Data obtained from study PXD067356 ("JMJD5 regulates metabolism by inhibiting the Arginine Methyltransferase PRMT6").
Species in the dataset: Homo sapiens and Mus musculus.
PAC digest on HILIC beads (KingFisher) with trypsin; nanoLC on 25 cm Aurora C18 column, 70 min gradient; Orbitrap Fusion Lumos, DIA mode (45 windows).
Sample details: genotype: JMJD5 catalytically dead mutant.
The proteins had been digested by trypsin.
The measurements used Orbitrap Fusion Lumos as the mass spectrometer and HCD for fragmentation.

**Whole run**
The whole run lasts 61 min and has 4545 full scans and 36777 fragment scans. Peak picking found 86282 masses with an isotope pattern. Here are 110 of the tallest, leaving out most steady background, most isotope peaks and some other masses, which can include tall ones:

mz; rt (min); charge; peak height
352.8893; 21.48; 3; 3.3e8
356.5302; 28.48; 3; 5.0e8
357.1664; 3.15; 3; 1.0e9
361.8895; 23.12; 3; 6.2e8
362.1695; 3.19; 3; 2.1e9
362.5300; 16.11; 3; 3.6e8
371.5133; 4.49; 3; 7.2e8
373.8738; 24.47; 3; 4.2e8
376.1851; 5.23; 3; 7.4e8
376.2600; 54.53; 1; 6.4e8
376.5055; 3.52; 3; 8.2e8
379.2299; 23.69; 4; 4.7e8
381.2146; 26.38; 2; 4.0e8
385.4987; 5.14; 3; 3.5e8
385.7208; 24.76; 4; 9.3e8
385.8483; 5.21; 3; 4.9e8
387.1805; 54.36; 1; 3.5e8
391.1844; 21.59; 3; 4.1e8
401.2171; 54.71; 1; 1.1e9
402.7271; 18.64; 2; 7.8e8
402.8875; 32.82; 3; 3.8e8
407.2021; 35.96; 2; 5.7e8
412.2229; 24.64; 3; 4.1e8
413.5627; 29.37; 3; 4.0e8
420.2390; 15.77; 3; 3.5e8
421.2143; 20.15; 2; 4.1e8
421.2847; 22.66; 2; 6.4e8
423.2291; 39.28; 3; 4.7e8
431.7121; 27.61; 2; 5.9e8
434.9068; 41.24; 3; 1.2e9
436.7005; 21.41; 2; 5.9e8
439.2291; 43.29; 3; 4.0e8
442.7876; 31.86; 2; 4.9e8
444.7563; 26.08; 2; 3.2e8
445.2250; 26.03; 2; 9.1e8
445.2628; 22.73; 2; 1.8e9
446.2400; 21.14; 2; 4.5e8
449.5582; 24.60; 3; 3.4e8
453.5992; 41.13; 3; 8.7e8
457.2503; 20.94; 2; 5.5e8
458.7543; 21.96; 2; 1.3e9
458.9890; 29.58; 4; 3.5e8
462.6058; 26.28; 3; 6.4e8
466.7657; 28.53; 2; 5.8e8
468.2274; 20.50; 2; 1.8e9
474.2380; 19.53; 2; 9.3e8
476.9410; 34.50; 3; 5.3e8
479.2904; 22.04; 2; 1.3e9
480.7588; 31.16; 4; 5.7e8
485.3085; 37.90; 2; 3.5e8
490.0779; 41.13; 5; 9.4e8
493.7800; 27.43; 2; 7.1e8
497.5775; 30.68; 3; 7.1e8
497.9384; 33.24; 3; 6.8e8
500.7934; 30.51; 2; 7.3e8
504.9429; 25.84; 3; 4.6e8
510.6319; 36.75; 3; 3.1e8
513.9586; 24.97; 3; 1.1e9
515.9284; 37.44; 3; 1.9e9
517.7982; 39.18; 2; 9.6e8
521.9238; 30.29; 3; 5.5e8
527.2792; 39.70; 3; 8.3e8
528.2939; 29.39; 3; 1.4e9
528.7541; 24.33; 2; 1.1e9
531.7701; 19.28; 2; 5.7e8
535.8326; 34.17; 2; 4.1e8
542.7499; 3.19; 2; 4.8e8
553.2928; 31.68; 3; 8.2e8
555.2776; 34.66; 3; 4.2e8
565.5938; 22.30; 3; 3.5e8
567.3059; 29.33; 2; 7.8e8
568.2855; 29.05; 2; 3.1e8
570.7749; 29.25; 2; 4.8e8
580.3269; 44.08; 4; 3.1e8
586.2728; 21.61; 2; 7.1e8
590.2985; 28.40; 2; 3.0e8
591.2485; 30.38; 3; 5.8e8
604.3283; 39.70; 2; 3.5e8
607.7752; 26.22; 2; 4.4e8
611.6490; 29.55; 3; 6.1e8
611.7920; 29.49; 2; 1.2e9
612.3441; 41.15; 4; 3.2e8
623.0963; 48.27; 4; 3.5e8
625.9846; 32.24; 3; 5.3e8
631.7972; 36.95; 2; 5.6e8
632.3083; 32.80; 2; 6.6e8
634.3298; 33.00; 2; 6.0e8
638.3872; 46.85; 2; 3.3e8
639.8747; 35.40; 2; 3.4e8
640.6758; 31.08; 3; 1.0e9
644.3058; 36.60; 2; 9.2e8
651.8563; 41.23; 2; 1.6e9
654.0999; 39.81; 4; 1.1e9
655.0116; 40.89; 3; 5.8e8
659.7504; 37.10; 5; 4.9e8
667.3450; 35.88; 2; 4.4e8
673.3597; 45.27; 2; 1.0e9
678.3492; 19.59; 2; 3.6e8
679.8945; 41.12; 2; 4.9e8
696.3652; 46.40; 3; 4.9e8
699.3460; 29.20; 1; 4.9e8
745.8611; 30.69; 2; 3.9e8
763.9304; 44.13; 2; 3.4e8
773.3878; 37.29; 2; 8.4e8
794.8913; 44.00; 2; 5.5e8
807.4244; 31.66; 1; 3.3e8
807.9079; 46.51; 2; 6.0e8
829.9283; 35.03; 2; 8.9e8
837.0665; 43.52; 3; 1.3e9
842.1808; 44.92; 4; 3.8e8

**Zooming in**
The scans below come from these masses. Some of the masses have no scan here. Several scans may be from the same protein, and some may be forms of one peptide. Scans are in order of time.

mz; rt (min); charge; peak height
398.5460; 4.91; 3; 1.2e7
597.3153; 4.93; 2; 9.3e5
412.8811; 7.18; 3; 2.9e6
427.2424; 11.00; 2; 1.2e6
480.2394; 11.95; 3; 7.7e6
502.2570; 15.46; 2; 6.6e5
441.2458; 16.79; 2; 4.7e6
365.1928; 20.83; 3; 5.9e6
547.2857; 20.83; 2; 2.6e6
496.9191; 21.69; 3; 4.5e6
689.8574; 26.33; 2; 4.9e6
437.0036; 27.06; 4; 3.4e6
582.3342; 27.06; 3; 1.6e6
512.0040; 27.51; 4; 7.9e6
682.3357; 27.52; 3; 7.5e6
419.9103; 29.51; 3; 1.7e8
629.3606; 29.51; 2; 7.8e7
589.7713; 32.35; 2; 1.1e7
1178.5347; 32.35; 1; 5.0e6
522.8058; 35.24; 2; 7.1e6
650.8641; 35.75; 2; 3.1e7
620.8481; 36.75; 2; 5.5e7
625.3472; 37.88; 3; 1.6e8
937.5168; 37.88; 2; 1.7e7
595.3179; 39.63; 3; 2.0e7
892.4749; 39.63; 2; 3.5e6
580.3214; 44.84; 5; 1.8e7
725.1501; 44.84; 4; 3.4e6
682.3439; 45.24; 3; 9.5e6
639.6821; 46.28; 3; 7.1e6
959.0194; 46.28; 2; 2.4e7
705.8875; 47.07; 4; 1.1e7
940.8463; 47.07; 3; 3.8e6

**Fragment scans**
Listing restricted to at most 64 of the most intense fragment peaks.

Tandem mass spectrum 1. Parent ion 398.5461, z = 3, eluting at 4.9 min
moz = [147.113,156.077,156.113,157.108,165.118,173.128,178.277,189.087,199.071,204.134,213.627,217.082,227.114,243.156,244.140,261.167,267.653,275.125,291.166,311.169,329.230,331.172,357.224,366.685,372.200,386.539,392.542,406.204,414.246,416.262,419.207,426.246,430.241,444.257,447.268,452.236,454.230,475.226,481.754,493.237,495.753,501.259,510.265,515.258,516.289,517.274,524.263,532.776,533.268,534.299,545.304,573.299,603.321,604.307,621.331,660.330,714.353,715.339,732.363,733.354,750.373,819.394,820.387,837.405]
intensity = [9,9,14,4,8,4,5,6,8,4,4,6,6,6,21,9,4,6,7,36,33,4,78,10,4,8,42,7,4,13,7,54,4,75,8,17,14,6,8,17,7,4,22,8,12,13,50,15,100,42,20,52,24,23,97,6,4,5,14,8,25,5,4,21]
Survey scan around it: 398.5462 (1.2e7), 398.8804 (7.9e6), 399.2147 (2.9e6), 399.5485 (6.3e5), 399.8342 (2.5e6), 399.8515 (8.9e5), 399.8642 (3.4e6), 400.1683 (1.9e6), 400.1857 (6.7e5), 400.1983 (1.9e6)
Best hit: RSISESSRSGK (99%)
Assigned peaks: 147.113 y1 | 189.087 int SE-CO | 199.071 int SE-H2O | 204.134 y2 | 213.627 b4-H2O(2+) | 217.082 int SE | 227.114 b2-NH3 | 244.140 b2 | 267.653 y5(2+) | 291.166 y3 | 311.169 y6(2+) | 329.230 a3 | 331.172 int SSR | 357.224 b3 | 366.685 y7-H2O(2+) | 392.542 parent-H2O(3+) | 416.262 a4 | 419.207 y8(2+) | 426.246 b4-H2O | 430.241 y4-NH3 | 444.257 b4 | 447.268 y4 | 452.236 b8(2+) | 495.753 b9(2+) | 510.265 y10-H2O(2+) | 515.258 b10-H2O(2+) | 516.289 y5-H2O | 517.274 y5-NH3 | 524.263 b10(2+) | 534.299 y5 | 545.304 a5 | 573.299 b5 | 603.321 y6-H2O | 604.307 y6-NH3 | 621.331 y6 | 660.330 b6 | 732.363 y7-H2O | 733.354 y7-NH3 | 750.373 y7 | 819.394 y8-H2O | 820.387 y8-NH3 | 837.405 y8

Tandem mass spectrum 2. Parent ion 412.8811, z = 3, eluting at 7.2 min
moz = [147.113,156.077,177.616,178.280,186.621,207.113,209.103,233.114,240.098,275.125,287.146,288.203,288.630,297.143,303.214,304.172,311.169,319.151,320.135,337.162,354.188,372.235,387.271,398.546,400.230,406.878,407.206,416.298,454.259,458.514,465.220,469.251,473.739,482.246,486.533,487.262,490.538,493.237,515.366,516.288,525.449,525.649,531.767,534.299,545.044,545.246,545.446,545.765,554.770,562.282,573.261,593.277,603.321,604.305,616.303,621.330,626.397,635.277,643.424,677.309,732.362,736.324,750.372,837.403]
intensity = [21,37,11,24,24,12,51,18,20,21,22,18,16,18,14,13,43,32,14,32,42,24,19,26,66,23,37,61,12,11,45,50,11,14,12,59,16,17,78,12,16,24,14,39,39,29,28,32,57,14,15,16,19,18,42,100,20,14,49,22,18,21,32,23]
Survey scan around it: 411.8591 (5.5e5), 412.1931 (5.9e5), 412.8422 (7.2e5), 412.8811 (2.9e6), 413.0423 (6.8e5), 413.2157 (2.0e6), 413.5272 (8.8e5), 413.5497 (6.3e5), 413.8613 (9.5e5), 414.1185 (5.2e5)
Compared with scan 1, this peptide measures about 43.01 Da heavier. Recurring here: that scan's y1, y5, y6, y6(2+), y7 and y8. Shifted by that mass, divided by the ion's charge: scan 1's b2 to 287.146, b3 to 400.230, b4 to 487.262, b5 to 616.303, b8(2+) to 473.739.
Best hit: (carb)-RSISESSRSGK (85%); or something unlisted (15%)
Assigned peaks: 147.113 y1 | 287.146 b2 | 311.169 y6(2+) | 372.235 a3 | 400.230 b3 | 406.878 parent-H2O(3+) | 407.206 parent-NH3(3+) | 465.220 b8-NH3(2+) | 469.251 b4-H2O | 473.739 b8(2+) | 487.262 b4 | 516.288 y5-H2O | 534.299 y5 | 545.765 b10(2+) | 603.321 y6-H2O | 604.305 y6-NH3 | 616.303 b5 | 621.330 y6 | 732.362 y7-H2O | 750.372 y7 | 837.403 y8

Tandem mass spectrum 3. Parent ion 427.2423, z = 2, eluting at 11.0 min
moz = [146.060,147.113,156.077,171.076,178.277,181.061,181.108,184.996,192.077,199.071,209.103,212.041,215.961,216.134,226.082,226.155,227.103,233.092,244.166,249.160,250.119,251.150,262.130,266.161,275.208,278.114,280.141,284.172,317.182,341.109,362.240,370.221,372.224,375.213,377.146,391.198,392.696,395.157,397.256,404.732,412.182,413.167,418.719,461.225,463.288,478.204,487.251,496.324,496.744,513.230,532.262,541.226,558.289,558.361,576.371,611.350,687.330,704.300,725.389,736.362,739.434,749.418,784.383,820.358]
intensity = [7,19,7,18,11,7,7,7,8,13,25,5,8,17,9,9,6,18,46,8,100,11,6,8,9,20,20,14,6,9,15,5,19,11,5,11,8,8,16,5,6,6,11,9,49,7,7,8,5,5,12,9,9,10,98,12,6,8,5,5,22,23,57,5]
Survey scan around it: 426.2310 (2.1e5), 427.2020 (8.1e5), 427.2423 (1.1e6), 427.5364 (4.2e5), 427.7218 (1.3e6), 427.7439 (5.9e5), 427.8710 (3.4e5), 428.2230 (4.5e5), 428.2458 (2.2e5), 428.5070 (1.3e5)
Best hit: NYLTSKK (99%)
Assigned peaks: 147.113 y1 | 250.119 a2 | 275.208 y2 | 278.114 b2 | 317.182 int TSK | 362.240 y3 | 370.221 y6(2+) | 391.198 b3 | 463.288 y4 | 558.361 y5-H2O | 576.371 y5 | 739.434 y6
Likely co-fragmented peptide: ENDVLHK (2+), giving 284.172 y2 | 397.256 y3 | 496.324 y4 | 611.350 y5 | 725.389 y6

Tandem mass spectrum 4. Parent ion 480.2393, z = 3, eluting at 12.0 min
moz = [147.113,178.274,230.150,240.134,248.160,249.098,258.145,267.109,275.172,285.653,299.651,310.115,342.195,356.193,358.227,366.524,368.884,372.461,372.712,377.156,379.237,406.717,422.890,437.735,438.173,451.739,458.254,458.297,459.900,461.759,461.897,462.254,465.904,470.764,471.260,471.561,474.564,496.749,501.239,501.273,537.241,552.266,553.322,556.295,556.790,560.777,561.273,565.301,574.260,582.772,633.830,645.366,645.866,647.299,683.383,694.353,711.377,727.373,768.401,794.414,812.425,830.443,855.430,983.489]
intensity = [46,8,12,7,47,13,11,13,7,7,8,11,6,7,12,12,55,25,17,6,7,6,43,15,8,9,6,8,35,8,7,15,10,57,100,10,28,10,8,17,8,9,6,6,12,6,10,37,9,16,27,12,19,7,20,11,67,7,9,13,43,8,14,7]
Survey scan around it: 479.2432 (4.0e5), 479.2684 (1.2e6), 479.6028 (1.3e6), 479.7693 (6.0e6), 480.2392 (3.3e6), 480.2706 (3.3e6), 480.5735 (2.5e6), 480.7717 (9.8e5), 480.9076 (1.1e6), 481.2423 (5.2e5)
Best hit: (carb)-EHQVVRNEEQK (65%); or something unlisted (35%)
Assigned peaks: 147.113 y1 | 258.145 y2-NH3 | 275.172 y2 | 310.115 b2 | 422.890 y10(3+) | 438.173 b3 | 451.739 y7(2+) | 474.564 parent-NH3(3+) | 501.273 y8(2+) | 537.241 b4 | 556.295 y9-H2O(2+) | 556.790 y9-NH3(2+) | 565.301 y9(2+) | 574.260 b9-NH3(2+) | 582.772 b9(2+) | 633.830 y10(2+) | 647.299 y5

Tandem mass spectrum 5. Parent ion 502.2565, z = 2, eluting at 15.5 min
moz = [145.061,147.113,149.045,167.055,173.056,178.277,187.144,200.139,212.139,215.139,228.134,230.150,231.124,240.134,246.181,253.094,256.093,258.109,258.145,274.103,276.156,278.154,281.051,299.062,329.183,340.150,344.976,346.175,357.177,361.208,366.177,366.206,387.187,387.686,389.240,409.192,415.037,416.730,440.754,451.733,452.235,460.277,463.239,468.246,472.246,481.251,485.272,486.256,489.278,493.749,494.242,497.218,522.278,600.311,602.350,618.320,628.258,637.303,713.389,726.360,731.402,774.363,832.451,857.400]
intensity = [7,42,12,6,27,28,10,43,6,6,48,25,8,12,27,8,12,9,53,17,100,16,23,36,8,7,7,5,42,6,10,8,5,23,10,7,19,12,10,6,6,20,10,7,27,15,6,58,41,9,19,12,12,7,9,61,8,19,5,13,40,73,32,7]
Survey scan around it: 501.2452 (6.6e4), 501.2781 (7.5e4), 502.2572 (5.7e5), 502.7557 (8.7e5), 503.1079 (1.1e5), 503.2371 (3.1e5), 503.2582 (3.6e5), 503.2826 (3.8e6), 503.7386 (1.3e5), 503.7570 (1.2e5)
Best hit: TKHDLMMK (99%)
Assigned peaks: 147.113 y1 | 212.139 b2-H2O | 230.150 b2 | 278.154 y2 | 366.177 int HDL | 387.686 y6(2+) | 409.192 y3 | 451.733 y7(2+) | 452.235 y7(2+) 13C | 497.218 int HDLM | 522.278 y4 | 637.303 y5 | 726.360 b6 | 774.363 y6 | 857.400 b7

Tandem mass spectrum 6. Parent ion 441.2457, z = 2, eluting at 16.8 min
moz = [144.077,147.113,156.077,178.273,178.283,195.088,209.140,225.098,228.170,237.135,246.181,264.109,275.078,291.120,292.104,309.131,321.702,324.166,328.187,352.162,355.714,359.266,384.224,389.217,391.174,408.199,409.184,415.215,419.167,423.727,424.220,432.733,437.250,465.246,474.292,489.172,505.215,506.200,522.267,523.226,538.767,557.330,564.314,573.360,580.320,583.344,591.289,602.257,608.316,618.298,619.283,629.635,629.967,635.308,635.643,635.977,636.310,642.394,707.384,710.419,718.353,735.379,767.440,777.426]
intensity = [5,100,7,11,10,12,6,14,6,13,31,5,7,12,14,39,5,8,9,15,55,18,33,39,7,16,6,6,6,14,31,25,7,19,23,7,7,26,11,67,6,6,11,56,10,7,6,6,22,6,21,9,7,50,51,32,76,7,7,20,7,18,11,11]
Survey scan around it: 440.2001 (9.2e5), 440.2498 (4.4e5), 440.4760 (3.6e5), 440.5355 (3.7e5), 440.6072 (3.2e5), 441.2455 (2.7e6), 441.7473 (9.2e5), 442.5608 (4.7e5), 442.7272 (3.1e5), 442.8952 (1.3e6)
Best hit: NGHVDIVK (99%)
Assigned peaks: 144.077 a2 | 147.113 y1 | 195.088 int GH | 209.140 int HV-CO | 228.170 y2-H2O | 237.135 int HV | 246.181 y2 | 291.120 b3-H2O | 292.104 b3-NH3 | 309.131 b3 | 328.187 int VDI | 352.162 int HVD | 355.714 y6(2+) | 359.266 y3 | 384.224 y7(2+) | 391.174 b4-NH3 | 408.199 b4 | 409.184 int GHVD | 432.733 parent-NH3(2+) | 465.246 int HVDI | 474.292 y4 | 505.215 b5-H2O | 506.200 b5-NH3 | 523.226 b5 | 573.360 y5 | 608.316 a6 | 618.298 b6-H2O | 619.283 b6-NH3 | 636.310 b6 | 707.384 a7 | 710.419 y6 | 718.353 b7-NH3 | 735.379 b7 | 767.440 y7

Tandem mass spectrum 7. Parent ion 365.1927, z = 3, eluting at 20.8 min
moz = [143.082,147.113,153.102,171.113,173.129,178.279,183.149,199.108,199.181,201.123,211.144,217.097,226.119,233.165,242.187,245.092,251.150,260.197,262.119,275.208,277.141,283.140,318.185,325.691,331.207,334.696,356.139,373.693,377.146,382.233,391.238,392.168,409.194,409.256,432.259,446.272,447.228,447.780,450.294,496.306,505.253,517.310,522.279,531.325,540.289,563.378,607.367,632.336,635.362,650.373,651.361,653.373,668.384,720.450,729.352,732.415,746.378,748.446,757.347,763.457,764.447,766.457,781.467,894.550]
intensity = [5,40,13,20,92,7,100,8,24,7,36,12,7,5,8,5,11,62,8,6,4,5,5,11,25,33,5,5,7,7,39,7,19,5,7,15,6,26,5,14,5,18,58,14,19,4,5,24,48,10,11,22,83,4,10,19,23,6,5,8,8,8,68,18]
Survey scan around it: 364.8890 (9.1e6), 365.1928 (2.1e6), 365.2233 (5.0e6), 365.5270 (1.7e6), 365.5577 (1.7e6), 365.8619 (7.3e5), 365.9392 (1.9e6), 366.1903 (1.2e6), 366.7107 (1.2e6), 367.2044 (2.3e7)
Best hit: SLFNDAGNKK (99%)
Assigned peaks: 147.113 y1 | 173.129 a2 | 201.123 b2 | 275.208 y2 | 373.693 y7(2+) | 377.146 int FND | 446.272 y4 | 447.228 y8(2+) | 517.310 y5 | 632.336 y6 | 729.352 y7-NH3 | 746.378 y7
Likely co-fragmented peptide: TPIIHRDLK (3+), giving 199.108 b2 | 260.197 y2 | 531.325 y4 | 668.384 y5 | 781.467 y6 | 894.550 y7

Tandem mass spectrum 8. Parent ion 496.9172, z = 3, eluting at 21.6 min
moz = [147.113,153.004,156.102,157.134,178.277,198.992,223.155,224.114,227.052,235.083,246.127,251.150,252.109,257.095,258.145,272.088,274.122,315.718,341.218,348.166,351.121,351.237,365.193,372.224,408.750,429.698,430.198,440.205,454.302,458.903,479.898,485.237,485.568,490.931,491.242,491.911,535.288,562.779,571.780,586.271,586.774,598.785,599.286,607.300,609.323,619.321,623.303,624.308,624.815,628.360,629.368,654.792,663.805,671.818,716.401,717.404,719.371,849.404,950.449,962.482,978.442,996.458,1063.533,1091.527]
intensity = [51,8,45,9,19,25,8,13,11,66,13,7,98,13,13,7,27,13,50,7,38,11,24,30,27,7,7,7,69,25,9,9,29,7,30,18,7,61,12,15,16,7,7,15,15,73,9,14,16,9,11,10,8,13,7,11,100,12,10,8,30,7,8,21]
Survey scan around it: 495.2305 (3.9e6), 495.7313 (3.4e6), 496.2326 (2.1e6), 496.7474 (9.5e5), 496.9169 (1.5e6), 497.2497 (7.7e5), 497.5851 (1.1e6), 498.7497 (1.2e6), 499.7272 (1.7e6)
Best hit: NHIGMGVRYNAEK (99%)
Assigned peaks: 147.113 y1 | 224.114 a2 | 235.083 b2-NH3 | 252.109 b2 | 258.145 y2-H2O | 348.166 b3-NH3 | 365.193 b3 | 458.903 y12(3+) | 491.242 parent-NH3(3+) | 562.779 y10(2+) | 571.780 b10(2+) | 598.785 b11-NH3(2+) | 599.286 b11-NH3(2+) 13C | 607.300 b11(2+) | 619.321 y11(2+) | 671.818 b12(2+)

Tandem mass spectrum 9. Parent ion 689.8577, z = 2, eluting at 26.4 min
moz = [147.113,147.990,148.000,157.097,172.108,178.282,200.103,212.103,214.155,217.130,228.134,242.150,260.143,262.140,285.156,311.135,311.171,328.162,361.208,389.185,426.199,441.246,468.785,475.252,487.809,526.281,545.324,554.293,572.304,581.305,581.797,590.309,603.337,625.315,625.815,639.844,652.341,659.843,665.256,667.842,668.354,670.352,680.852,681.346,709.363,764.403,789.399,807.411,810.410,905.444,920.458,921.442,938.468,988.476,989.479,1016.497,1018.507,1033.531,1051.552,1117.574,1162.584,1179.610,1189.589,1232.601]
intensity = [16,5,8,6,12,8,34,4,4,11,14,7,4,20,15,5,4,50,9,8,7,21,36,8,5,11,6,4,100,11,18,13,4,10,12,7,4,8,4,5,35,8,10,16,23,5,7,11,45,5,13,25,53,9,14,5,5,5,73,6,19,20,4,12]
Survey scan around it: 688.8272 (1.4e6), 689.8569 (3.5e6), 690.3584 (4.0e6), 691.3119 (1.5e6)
Best hit: (carb)-GVQLQTHPNVDK (85%); or something unlisted (15%)
Assigned peaks: 147.113 y1 | 172.108 a2 | 200.103 b2 | 212.103 int PN | 214.155 int QL-CO | 228.134 int VQ | 242.150 int QL | 262.140 y2 | 311.135 b3-NH3 | 311.171 int PNV | 328.162 b3 | 361.208 y3 | 426.199 int PNVD | 441.246 b4 | 475.252 y4 | 526.281 y9(2+) | 554.293 y5-H2O | 572.304 y5 | 581.305 y10-H2O(2+) | 581.797 y10-NH3(2+) | 590.309 y10(2+) | 639.844 y11(2+) | 652.341 b6-H2O | 670.352 b6 | 680.852 parent-H2O(2+) | 681.346 parent-NH3(2+) | 709.363 y6 | 789.399 b7-H2O | 807.411 b7 | 810.410 y7 | 920.458 y8-H2O | 921.442 y8-NH3 | 938.468 y8 | 1018.507 b9 | 1051.552 y9 | 1117.574 b10 | 1162.584 y10-NH3 | 1179.610 y10 | 1232.601 b11

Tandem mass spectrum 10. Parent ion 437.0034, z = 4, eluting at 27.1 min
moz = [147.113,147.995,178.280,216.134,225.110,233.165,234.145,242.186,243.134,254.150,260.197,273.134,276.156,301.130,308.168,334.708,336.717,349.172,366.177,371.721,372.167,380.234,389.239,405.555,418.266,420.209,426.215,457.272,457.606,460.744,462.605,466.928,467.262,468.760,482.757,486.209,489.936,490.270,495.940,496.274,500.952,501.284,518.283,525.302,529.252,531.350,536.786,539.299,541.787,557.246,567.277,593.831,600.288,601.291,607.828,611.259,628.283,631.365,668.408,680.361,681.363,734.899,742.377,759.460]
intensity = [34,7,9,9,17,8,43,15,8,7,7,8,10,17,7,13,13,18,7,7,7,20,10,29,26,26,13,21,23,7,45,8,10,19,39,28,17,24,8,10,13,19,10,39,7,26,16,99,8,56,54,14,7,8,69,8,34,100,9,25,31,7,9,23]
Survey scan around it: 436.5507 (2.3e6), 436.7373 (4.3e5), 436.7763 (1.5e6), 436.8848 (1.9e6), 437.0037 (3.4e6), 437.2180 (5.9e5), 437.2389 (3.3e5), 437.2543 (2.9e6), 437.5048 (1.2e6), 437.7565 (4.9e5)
Best hit: RNHRGETLLHIASIK (99%)
Assigned peaks: 147.113 y1 | 242.186 y2-H2O | 260.197 y2 | 334.708 y6(2+) | 405.555 b10(3+) | 418.266 y4 | 426.215 b7(2+) | 466.928 b12(3+) | 467.262 b12(3+) 13C | 482.757 b8(2+) | 495.940 b13(3+) | 496.274 b13(3+) 13C | 531.350 y5 | 539.299 b9(2+) | 607.828 b10(2+) | 668.408 y6

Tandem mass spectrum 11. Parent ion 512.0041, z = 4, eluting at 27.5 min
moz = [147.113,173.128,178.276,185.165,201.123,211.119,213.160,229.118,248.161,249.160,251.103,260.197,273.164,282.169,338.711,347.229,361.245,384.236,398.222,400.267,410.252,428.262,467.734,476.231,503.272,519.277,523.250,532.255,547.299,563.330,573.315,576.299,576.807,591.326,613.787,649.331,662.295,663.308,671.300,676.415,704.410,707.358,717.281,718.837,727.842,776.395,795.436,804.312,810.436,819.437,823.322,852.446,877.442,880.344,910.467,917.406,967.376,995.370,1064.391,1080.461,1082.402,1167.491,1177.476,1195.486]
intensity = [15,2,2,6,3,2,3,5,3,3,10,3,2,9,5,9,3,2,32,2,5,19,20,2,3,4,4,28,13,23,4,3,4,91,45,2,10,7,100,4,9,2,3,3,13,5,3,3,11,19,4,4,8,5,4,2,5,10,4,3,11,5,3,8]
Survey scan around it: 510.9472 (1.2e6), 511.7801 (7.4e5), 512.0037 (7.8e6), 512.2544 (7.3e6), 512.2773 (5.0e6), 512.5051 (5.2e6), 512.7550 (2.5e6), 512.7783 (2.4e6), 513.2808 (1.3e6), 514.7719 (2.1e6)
Best hit: ARVTYIDYEGRSDGDSIK (99%)
Assigned peaks: 147.113 y1 | 173.128 int VT-CO | 201.123 int VT | 211.119 b2-NH3 | 229.118 int ID | 260.197 y2 | 347.229 y3 | 400.267 a4 | 410.252 b4-H2O | 428.262 b4 | 467.734 y9(2+) | 519.277 y5 | 523.250 y10-H2O(2+) | 532.255 y10(2+) | 563.330 a5 | 573.315 b5-H2O | 591.326 b5 | 613.787 y11(2+) | 662.295 y12-H2O(2+) | 671.300 y12(2+) | 676.415 a6 | 704.410 b6 | 718.837 y13-H2O(2+) | 727.842 y13(2+) | 819.437 b7 | 877.442 y8

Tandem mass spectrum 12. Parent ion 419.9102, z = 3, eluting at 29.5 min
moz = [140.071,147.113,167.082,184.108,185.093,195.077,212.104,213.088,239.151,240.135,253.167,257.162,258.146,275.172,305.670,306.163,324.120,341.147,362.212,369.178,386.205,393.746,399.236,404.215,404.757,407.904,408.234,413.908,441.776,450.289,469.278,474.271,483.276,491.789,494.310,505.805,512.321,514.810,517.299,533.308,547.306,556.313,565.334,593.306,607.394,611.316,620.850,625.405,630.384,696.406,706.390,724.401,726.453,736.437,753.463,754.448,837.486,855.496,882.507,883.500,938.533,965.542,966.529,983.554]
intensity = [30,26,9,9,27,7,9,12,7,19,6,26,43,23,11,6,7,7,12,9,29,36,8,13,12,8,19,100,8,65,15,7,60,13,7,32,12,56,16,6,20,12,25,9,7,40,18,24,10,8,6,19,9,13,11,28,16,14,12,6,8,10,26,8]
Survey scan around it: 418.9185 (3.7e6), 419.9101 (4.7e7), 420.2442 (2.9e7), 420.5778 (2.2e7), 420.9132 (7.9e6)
Best hit: QTELRLLEQK (99%)
Assigned peaks: 147.113 y1 | 212.104 b2-H2O | 213.088 b2-NH3 | 257.162 y2-H2O | 258.146 y2-NH3 | 275.172 y2 | 305.670 b5-H2O(2+) | 306.163 b5-NH3(2+) | 341.147 b3-H2O | 362.212 b6-H2O(2+) | 386.205 y3-H2O | 393.746 y6(2+) | 399.236 int ELR | 404.215 y3 | 413.908 parent-H2O(3+) | 441.776 y7-NH3(2+) | 450.289 y7(2+) | 483.276 b8-H2O(2+) | 505.805 y8-H2O(2+) | 512.321 int ELRL | 514.810 y8(2+) | 517.299 y4 | 547.306 b9-H2O(2+) | 556.313 b9(2+) | 565.334 y9(2+) | 611.316 b5-NH3 | 630.384 y5 | 724.401 b6-NH3 | 837.486 b7-NH3 | 965.542 b8-H2O | 966.529 b8-NH3 | 983.554 b8

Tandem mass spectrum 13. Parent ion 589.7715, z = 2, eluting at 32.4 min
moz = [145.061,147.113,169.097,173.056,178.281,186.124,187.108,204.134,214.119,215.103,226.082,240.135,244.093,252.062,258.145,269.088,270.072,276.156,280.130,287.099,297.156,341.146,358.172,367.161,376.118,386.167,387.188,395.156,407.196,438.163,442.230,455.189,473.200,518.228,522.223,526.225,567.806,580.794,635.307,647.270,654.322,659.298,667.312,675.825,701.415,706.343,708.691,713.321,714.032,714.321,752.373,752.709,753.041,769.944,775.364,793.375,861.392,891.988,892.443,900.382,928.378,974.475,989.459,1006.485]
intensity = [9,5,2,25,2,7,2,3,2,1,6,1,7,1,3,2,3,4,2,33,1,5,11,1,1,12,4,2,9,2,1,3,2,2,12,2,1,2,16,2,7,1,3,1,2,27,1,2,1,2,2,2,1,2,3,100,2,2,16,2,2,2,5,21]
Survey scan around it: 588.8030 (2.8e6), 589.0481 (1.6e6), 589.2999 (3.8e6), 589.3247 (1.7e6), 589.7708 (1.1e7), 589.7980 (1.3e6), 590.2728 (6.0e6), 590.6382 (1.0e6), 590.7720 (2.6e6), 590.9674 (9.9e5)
Best hit: (carb)-ENVSALDMEK (90%)
Assigned peaks: 145.061 a1 | 147.113 y1 | 169.097 int VS-H2O | 173.056 b1 | 186.124 int NV-CO | 187.108 int VS | 214.119 int NV | 258.145 y2-H2O | 269.088 b2-H2O | 270.072 b2-NH3 | 276.156 y2 | 287.099 b2 | 358.172 a3 | 376.118 int DME | 386.167 b3 | 387.188 int SALD | 407.196 y3 | 455.189 b4-H2O | 473.200 b4 | 522.223 y4 | 526.225 b5-H2O | 635.307 y5 | 706.343 y6 | 775.364 y7-H2O | 793.375 y7 | 892.443 y8 | 989.459 y9-NH3 | 1006.485 y9

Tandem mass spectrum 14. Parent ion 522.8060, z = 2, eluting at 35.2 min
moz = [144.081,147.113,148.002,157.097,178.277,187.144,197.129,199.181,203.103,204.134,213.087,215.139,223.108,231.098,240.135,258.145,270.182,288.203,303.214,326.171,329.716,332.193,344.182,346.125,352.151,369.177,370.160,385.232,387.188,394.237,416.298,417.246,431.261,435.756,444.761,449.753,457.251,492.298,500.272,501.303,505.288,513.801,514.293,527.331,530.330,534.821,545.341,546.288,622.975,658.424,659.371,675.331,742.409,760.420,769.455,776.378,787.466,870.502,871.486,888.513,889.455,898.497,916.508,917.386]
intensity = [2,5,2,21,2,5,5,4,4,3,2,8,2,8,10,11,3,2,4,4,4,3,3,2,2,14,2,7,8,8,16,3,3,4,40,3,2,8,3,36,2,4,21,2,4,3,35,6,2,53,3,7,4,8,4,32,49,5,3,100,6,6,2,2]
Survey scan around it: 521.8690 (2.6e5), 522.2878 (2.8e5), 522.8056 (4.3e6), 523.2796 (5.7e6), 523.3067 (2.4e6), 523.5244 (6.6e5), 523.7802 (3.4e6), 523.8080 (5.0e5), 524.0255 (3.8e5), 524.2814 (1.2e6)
Best hit: (carb)-ITEIELRK (80%); or something unlisted (20%)
Assigned peaks: 147.113 y1 | 157.097 b1 | 203.103 int TE-CO | 213.087 int TE-H2O | 231.098 int TE | 240.135 b2-H2O | 258.145 b2 | 303.214 y2 | 326.171 int TEI-H2O | 329.716 y5(2+) | 344.182 int TEI | 369.177 b3-H2O | 385.232 y6-H2O(2+) | 387.188 b3 | 394.237 y6(2+) | 416.298 y3 | 435.756 y7-H2O(2+) | 444.761 y7(2+) | 449.753 b7(2+) | 500.272 b4 | 513.801 parent-H2O(2+) | 514.293 parent-NH3(2+) | 527.331 y4-H2O | 545.341 y4 | 658.424 y5 | 769.455 y6-H2O | 787.466 y6 | 870.502 y7-H2O | 871.486 y7-NH3 | 888.513 y7 | 898.497 b7

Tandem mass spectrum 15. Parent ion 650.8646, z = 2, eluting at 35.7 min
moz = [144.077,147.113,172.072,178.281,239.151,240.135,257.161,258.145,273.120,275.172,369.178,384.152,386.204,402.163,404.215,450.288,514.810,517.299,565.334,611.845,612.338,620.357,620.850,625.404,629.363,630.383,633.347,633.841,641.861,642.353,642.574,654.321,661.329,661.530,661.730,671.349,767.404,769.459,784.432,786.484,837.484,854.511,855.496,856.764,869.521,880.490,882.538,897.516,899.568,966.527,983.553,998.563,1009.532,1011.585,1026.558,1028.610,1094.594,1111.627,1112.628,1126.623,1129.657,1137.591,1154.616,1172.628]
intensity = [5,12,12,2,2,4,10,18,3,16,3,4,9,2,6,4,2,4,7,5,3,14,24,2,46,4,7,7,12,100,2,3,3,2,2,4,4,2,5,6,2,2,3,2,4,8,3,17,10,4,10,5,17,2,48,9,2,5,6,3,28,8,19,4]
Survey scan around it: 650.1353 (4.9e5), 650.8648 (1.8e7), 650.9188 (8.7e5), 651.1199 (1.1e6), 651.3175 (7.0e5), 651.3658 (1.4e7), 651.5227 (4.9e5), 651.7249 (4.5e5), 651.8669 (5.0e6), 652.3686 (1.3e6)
Against scan 12, the neutral mass is about 43.01 Da heavier. The peaks in common include that scan's y1, y2, y3, y4, y5, y7(2+), y8(2+) and y9(2+). Moved by the same mass: scan 12's b8 to 1026.558.
Best hit: (carb)-QTELRLLEQK (85%); or something unlisted (15%)
Assigned peaks: 144.077 a1 | 147.113 y1 | 172.072 b1 | 257.161 y2-H2O | 258.145 y2-NH3 | 273.120 b2 | 275.172 y2 | 384.152 b3-H2O | 386.204 y3-H2O | 402.163 b3 | 404.215 y3 | 450.288 y7(2+) | 514.810 y8(2+) | 517.299 y4 | 565.334 y9(2+) | 630.383 y5 | 641.861 parent-H2O(2+) | 642.353 parent-NH3(2+) | 654.321 b5-NH3 | 671.349 b5 | 767.404 b6-NH3 | 769.459 y6-NH3 | 784.432 b6 | 786.484 y6 | 869.521 a7 | 880.490 b7-NH3 | 882.538 y7-NH3 | 897.516 b7 | 899.568 y7 | 998.563 a8 | 1009.532 b8-NH3 | 1011.585 y8-NH3 | 1026.558 b8 | 1028.610 y8 | 1112.628 y9-NH3 | 1126.623 a9 | 1129.657 y9 | 1137.591 b9-NH3 | 1154.616 b9

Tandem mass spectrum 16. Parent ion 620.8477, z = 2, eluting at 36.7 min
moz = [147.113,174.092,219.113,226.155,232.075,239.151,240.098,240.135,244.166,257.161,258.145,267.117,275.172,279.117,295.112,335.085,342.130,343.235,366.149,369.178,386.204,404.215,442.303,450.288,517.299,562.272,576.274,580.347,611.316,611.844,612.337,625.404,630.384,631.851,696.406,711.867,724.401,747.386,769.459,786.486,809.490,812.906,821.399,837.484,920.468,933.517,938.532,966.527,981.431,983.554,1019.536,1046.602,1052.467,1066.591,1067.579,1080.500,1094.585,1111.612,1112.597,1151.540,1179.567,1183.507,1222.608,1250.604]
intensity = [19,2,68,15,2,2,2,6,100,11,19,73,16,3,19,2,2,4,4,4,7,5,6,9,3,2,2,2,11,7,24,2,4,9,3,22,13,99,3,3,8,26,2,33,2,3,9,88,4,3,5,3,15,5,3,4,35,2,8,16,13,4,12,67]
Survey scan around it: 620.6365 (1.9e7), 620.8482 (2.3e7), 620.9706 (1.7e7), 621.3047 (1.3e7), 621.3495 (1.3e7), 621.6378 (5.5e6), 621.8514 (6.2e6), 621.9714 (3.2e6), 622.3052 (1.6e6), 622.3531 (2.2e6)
Compared with scan 12, the neutral mass is about 17.03 Da lighter. The peaks in common include scan 12's y1, y2, y3, y4, y5 and y7(2+). Moved by the same mass: that scan's b8 to 966.527.
Best hit: (pyro)-QTELRLLEQK (99%)
Assigned peaks: 147.113 y1 | 257.161 y2-H2O | 258.145 y2-NH3 | 275.172 y2 | 342.130 b3 | 386.204 y3-H2O | 404.215 y3 | 450.288 y7(2+) | 517.299 y4 | 611.316 b5 | 611.844 parent-H2O(2+) | 612.337 parent-NH3(2+) | 630.384 y5 | 696.406 a6 | 724.401 b6 | 769.459 y6-NH3 | 786.486 y6 | 809.490 a7 | 837.484 b7 | 938.532 a8 | 966.527 b8 | 1066.591 a9 | 1094.585 b9

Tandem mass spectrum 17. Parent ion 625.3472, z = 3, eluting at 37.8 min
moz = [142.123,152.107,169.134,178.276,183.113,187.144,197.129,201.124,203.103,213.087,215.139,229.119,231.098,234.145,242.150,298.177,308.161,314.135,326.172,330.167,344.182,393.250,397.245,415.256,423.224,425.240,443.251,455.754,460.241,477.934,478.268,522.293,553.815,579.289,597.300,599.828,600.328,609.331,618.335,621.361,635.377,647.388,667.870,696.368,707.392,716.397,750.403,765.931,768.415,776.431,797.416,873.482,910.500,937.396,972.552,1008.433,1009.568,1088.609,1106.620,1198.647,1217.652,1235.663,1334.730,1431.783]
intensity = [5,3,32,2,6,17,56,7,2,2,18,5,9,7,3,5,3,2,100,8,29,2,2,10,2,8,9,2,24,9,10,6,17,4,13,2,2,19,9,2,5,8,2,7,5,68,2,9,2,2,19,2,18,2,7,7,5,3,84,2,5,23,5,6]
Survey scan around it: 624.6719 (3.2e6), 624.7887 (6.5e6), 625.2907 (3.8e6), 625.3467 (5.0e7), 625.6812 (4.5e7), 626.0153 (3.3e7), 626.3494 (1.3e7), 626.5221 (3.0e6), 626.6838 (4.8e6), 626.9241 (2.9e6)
Best hit: LTEVPVEPVLTVHPESK (99%)
Assigned peaks: 183.113 int TV-H2O | 187.144 a2 | 197.129 b2-H2O | 201.124 int TV | 203.103 int TE-CO | 213.087 int TE-H2O | 215.139 b2 | 229.119 int EV | 231.098 int TE | 234.145 y2 | 314.135 int PES | 326.172 b3-H2O | 330.167 int TEV | 344.182 b3 | 415.256 a4 | 423.224 int PVEP | 425.240 b4-H2O | 443.251 b4 | 455.754 y8(2+) | 460.241 y4 | 522.293 b5-H2O | 553.815 y10(2+) | 579.289 y5-H2O | 597.300 y5 | 609.331 y11-H2O(2+) | 618.335 y11(2+) | 621.361 b6-H2O | 635.377 int PVEPVL | 647.388 int PVLTVH | 667.870 y12(2+) | 696.368 y6 | 707.392 y13-H2O(2+) | 716.397 y13(2+) | 750.403 b7-H2O | 765.931 y14(2+) | 768.415 b7 | 797.416 y7 | 910.500 y8 | 1009.568 y9 | 1088.609 y10-H2O | 1106.620 y10 | 1217.652 y11-H2O | 1235.663 y11 | 1334.730 y12 | 1431.783 y13

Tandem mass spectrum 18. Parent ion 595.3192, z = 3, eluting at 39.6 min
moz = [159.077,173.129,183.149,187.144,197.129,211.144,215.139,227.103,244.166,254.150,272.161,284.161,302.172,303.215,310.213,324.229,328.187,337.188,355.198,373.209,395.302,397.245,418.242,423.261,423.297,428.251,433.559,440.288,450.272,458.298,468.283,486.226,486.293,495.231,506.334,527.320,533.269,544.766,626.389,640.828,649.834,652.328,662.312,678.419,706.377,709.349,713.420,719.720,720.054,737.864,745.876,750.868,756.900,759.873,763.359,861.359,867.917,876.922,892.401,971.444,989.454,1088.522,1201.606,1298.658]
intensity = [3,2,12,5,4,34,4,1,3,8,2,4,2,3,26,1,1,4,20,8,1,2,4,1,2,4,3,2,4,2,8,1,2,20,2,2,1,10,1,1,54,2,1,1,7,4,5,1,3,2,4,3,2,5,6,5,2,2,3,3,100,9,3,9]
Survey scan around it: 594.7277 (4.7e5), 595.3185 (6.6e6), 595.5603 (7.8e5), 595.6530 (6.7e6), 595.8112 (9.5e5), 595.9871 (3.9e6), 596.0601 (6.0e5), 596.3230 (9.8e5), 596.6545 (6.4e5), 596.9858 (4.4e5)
Best hit: ASLTIPLVPETEDDRK (99%)
Assigned peaks: 159.077 b2 | 183.149 int IP-CO | 187.144 int LT-CO | 197.129 int VP | 211.144 int IP | 215.139 int LT | 227.103 int PE | 244.166 a3 | 254.150 b3-H2O | 272.161 b3 | 284.161 int SLT-H2O | 302.172 int SLT | 303.215 y2 | 310.213 int PLV | 324.229 int IPL | 355.198 b4-H2O | 373.209 b4 | 418.242 y3 | 423.297 int IPLV | 458.298 a5 | 468.283 b5-H2O | 486.226 y8-H2O(2+) | 486.293 b5 | 495.231 y8(2+) | 533.269 y4 | 544.766 y9(2+) | 640.828 y11-H2O(2+) | 649.834 y11(2+) | 662.312 y5 | 678.419 b7-H2O | 706.377 y12(2+) | 756.900 y13(2+) | 763.359 y6 | 892.401 y7 | 971.444 y8-H2O | 989.454 y8 | 1088.522 y9 | 1201.606 y10 | 1298.658 y11

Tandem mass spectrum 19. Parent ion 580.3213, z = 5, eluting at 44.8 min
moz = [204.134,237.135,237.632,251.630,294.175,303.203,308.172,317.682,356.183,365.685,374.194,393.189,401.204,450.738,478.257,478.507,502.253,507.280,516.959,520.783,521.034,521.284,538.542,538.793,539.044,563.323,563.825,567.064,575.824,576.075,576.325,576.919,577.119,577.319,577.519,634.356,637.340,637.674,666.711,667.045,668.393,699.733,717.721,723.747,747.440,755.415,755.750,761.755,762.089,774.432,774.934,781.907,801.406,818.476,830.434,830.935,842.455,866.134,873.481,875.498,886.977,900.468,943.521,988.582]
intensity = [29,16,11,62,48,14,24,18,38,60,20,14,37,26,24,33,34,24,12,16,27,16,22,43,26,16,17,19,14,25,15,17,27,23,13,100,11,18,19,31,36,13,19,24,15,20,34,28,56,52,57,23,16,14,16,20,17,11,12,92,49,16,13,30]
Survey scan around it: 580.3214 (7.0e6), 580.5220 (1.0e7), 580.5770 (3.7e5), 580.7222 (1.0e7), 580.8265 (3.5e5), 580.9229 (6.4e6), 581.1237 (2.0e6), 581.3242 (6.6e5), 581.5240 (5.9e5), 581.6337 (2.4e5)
Best hit: HVHQIDAVLLSHPDPLHLGALPYAVGK (99%)
Assigned peaks: 204.134 y2 | 237.135 b2 | 251.630 b4(2+) | 303.203 y3 | 308.172 b5(2+) | 317.682 y6(2+) | 356.183 b3-H2O | 365.685 b6(2+) | 374.194 b3 | 401.204 b7(2+) | 450.738 b8(2+) | 502.253 b4 | 507.280 b9(2+) | 563.323 y11(2+) | 563.825 b10(2+) | 576.919 parent-NH3(5+) | 577.119 parent-NH3(5+) 13C | 577.319 parent-NH3(5+) 13C2 | 577.519 parent-NH3(5+) 13C3 | 634.356 y6 | 637.340 b17(3+) | 637.674 b17(3+) 13C | 666.711 y19(3+) | 667.045 y19(3+) 13C | 668.393 y13(2+) | 699.733 y20(3+) | 717.721 b20(3+) | 747.440 y7 | 755.415 b21(3+) | 755.750 b21(3+) 13C | 761.755 y22(3+) | 762.089 y22(3+) 13C | 774.432 y15(2+) | 774.934 y15(2+) 13C | 781.907 b14(2+) | 801.406 b7 | 818.476 y8 | 830.434 b15(2+) | 830.935 b15(2+) 13C | 875.498 y9 | 886.977 b16(2+) | 900.468 b8 | 988.582 y10

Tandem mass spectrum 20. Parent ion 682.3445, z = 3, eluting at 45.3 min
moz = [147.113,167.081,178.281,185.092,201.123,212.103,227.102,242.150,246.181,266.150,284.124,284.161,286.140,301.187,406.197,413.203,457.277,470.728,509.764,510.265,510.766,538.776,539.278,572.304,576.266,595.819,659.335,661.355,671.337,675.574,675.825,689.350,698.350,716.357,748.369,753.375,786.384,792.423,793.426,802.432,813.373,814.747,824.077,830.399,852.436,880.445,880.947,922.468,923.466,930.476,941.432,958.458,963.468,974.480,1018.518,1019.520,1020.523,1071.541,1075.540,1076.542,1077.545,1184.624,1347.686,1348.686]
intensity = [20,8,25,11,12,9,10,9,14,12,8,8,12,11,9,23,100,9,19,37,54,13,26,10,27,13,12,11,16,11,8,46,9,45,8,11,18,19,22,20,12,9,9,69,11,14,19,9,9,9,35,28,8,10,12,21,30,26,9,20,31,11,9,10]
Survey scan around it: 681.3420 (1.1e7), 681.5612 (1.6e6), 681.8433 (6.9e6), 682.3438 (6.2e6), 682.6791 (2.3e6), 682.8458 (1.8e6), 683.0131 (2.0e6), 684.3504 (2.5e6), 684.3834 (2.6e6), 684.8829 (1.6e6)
Best hit: GDIPSVEYLLQNGSDPNVK (99%)
Assigned peaks: 147.113 y1 | 246.181 y2 | 266.150 int PSV-H2O | 284.161 int PSV | 286.140 b3 | 406.197 int EYL | 413.203 int DIPS | 457.277 y4 | 470.728 y9-H2O(2+) | 572.304 y5 | 576.266 int PSVEY | 659.335 y6 | 689.350 int PSVEYL | 698.350 y7-H2O | 716.357 y7 | 813.373 y8-NH3 | 830.399 y8 | 880.445 y16(2+) | 880.947 y16(2+) 13C | 941.432 y9-NH3 | 958.458 y9 | 974.480 b9 | 1071.541 y10 | 1184.624 y11 | 1347.686 y12 | 1348.686 y12 13C

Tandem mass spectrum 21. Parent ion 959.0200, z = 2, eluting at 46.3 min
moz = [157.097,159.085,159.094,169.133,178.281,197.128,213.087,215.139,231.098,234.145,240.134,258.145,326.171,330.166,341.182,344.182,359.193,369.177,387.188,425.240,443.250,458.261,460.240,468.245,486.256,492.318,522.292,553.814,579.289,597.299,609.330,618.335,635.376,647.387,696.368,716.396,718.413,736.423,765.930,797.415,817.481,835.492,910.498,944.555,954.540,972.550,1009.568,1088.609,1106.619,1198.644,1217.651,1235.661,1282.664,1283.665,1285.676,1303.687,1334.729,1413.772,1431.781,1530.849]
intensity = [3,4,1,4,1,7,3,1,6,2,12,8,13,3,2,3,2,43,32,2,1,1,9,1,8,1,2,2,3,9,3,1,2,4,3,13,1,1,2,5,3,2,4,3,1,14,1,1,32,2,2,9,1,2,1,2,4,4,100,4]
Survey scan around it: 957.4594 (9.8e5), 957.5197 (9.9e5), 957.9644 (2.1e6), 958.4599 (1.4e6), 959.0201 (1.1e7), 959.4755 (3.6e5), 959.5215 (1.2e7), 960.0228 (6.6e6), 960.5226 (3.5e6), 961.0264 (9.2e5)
Relative to scan 17, the neutral mass is about 43.01 Da heavier. Recurring here: that scan's y10, y10(2+), y11, y11(2+), y12, y13, y13(2+) and y14(2+). Moved by the same mass: that scan's b2 to 258.145, b3 to 387.188, b4 to 486.256.
Best hit: (carb)-LTEVPVEPVLTVHPESK (85%); or something unlisted (15%)
Assigned peaks: 157.097 b1 | 169.133 int VP-CO | 197.128 int VP | 213.087 int TE-H2O | 215.139 int LT | 231.098 int TE | 234.145 y2 | 240.134 b2-H2O | 258.145 b2 | 326.171 int EVP | 330.166 int TEV | 359.193 a3 | 369.177 b3-H2O | 387.188 b3 | 425.240 int EVPV | 458.261 a4 | 460.240 y4 | 468.245 b4-H2O | 486.256 b4 | 522.292 int PVEPV | 553.814 y10(2+) | 579.289 y5-H2O | 597.299 y5 | 609.330 y11-H2O(2+) | 618.335 y11(2+) | 635.376 int PVEPVL | 647.387 int PVLTVH | 696.368 y6 | 716.396 y13(2+) | 765.930 y14(2+) | 797.415 y7 | 910.498 y8 | 1009.568 y9 | 1088.609 y10-H2O | 1106.619 y10 | 1217.651 y11-H2O | 1235.661 y11 | 1334.729 y12 | 1413.772 y13-H2O | 1431.781 y13 | 1530.849 y14

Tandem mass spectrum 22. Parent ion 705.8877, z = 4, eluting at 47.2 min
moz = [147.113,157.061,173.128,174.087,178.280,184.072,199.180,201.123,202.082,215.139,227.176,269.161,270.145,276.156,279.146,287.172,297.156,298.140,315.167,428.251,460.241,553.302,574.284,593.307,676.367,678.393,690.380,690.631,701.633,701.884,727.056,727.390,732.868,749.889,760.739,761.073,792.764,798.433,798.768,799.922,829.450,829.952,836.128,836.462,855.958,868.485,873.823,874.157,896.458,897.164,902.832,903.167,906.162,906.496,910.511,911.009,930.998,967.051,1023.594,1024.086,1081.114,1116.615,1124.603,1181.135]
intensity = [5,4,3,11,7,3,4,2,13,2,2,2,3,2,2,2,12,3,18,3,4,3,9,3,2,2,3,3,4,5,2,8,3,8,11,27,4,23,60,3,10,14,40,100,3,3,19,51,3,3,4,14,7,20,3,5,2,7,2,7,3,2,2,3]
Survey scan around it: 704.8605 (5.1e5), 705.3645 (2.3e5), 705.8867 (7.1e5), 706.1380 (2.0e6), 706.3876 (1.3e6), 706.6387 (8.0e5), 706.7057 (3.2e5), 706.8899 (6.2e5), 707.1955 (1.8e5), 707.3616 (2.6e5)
Best hit: NSIILTYRTTPGTLARFLIDNPSEK (99%)
Assigned peaks: 147.113 y1 | 174.087 a2 | 184.072 b2-H2O | 202.082 b2 | 276.156 y2 | 287.172 a3 | 297.156 b3-H2O | 298.140 b3-NH3 | 315.167 b3 | 428.251 b4 | 460.241 y4 | 553.302 y15(3+) | 574.284 y5 | 701.633 parent-NH3(4+) | 701.884 y12(2+) | 727.056 y19(3+) | 760.739 y20(3+) | 761.073 y20(3+) 13C | 798.433 y21(3+) | 798.768 y21(3+) 13C | 829.450 y15(2+) | 829.952 y15(2+) 13C | 836.128 y22(3+) | 836.462 y22(3+) 13C | 873.823 y23(3+) | 874.157 y23(3+) 13C | 902.832 y24(3+)

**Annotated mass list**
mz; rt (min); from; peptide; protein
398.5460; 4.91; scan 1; RSISESSRSGK; PNN
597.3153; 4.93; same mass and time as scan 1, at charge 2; RSISESSRSGK; PNN
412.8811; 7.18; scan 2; (carb)-RSISESSRSGK; PNN
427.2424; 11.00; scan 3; NYLTSKK; BARD1
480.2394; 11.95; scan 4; (carb)-EHQVVRNEEQK (uncertain); PNN, if the peptide is right
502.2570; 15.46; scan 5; TKHDLMMK; CPSF2
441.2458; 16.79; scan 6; NGHVDIVK; BARD1
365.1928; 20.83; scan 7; SLFNDAGNKK; BARD1
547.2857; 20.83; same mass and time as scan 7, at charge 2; SLFNDAGNKK; BARD1
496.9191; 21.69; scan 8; NHIGMGVRYNAEK; YJU2B
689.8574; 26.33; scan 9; (carb)-GVQLQTHPNVDK; ARCN1
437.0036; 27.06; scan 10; RNHRGETLLHIASIK; BARD1
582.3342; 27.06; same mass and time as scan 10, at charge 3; RNHRGETLLHIASIK; BARD1
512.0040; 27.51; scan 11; ARVTYIDYEGRSDGDSIK; CPSF2
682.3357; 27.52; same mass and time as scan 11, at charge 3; ARVTYIDYEGRSDGDSIK; CPSF2
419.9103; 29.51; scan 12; QTELRLLEQK; PNN
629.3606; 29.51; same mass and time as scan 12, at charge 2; QTELRLLEQK; PNN
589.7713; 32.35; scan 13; (carb)-ENVSALDMEK; PNN
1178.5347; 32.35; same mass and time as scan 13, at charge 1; (carb)-ENVSALDMEK; PNN
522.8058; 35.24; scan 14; (carb)-ITEIELRK (uncertain); CPSF2, if the peptide is right
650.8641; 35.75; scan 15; (carb)-QTELRLLEQK; PNN
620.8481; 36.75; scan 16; (pyro)-QTELRLLEQK; PNN
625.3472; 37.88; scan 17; LTEVPVEPVLTVHPESK; PNN
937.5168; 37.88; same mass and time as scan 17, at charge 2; LTEVPVEPVLTVHPESK; PNN
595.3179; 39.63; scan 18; ASLTIPLVPETEDDRK; YJU2B
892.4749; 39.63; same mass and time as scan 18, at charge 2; ASLTIPLVPETEDDRK; YJU2B
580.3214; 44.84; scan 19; HVHQIDAVLLSHPDPLHLGALPYAVGK; CPSF2
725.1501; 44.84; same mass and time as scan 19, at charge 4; HVHQIDAVLLSHPDPLHLGALPYAVGK; CPSF2
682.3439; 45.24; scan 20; GDIPSVEYLLQNGSDPNVK; BARD1
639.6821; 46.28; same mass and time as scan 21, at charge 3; (carb)-LTEVPVEPVLTVHPESK; PNN
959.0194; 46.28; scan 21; (carb)-LTEVPVEPVLTVHPESK; PNN
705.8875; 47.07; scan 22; NSIILTYRTTPGTLARFLIDNPSEK; CPSF2
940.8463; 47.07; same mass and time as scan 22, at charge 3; NSIILTYRTTPGTLARFLIDNPSEK; CPSF2

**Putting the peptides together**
- Scans 1, 2, 12, 13, 15, 16, 17 and 21: 4 peptides of Pinin (PNN, Q9H307). These scans cover residues 203-212, 447-456, 537-553 and 689-699 of its 717 residues. Scan 4 may belong here too.
- Scans 3, 6, 7, 10 and 20: 5 peptides of BRCA1-associated RING domain protein 1 (BARD1, Q99728). These scans cover residues 131-140, 306-312, 424-457 and 504-511 of its 777 residues.
- Scans 5, 11, 19 and 22: 4 peptides of Cleavage and polyadenylation specificity factor subunit 2 (CPSF2, Q9P2I0). These scans cover residues 51-77, 351-375, 437-444 and 533-550 of its 782 residues. Scan 14 may belong here too.
- Scans 8 and 18: 2 peptides of Probable splicing factor YJU2B (YJU2B, P13994). These scans cover residues 61-73 and 211-226 of its 396 residues.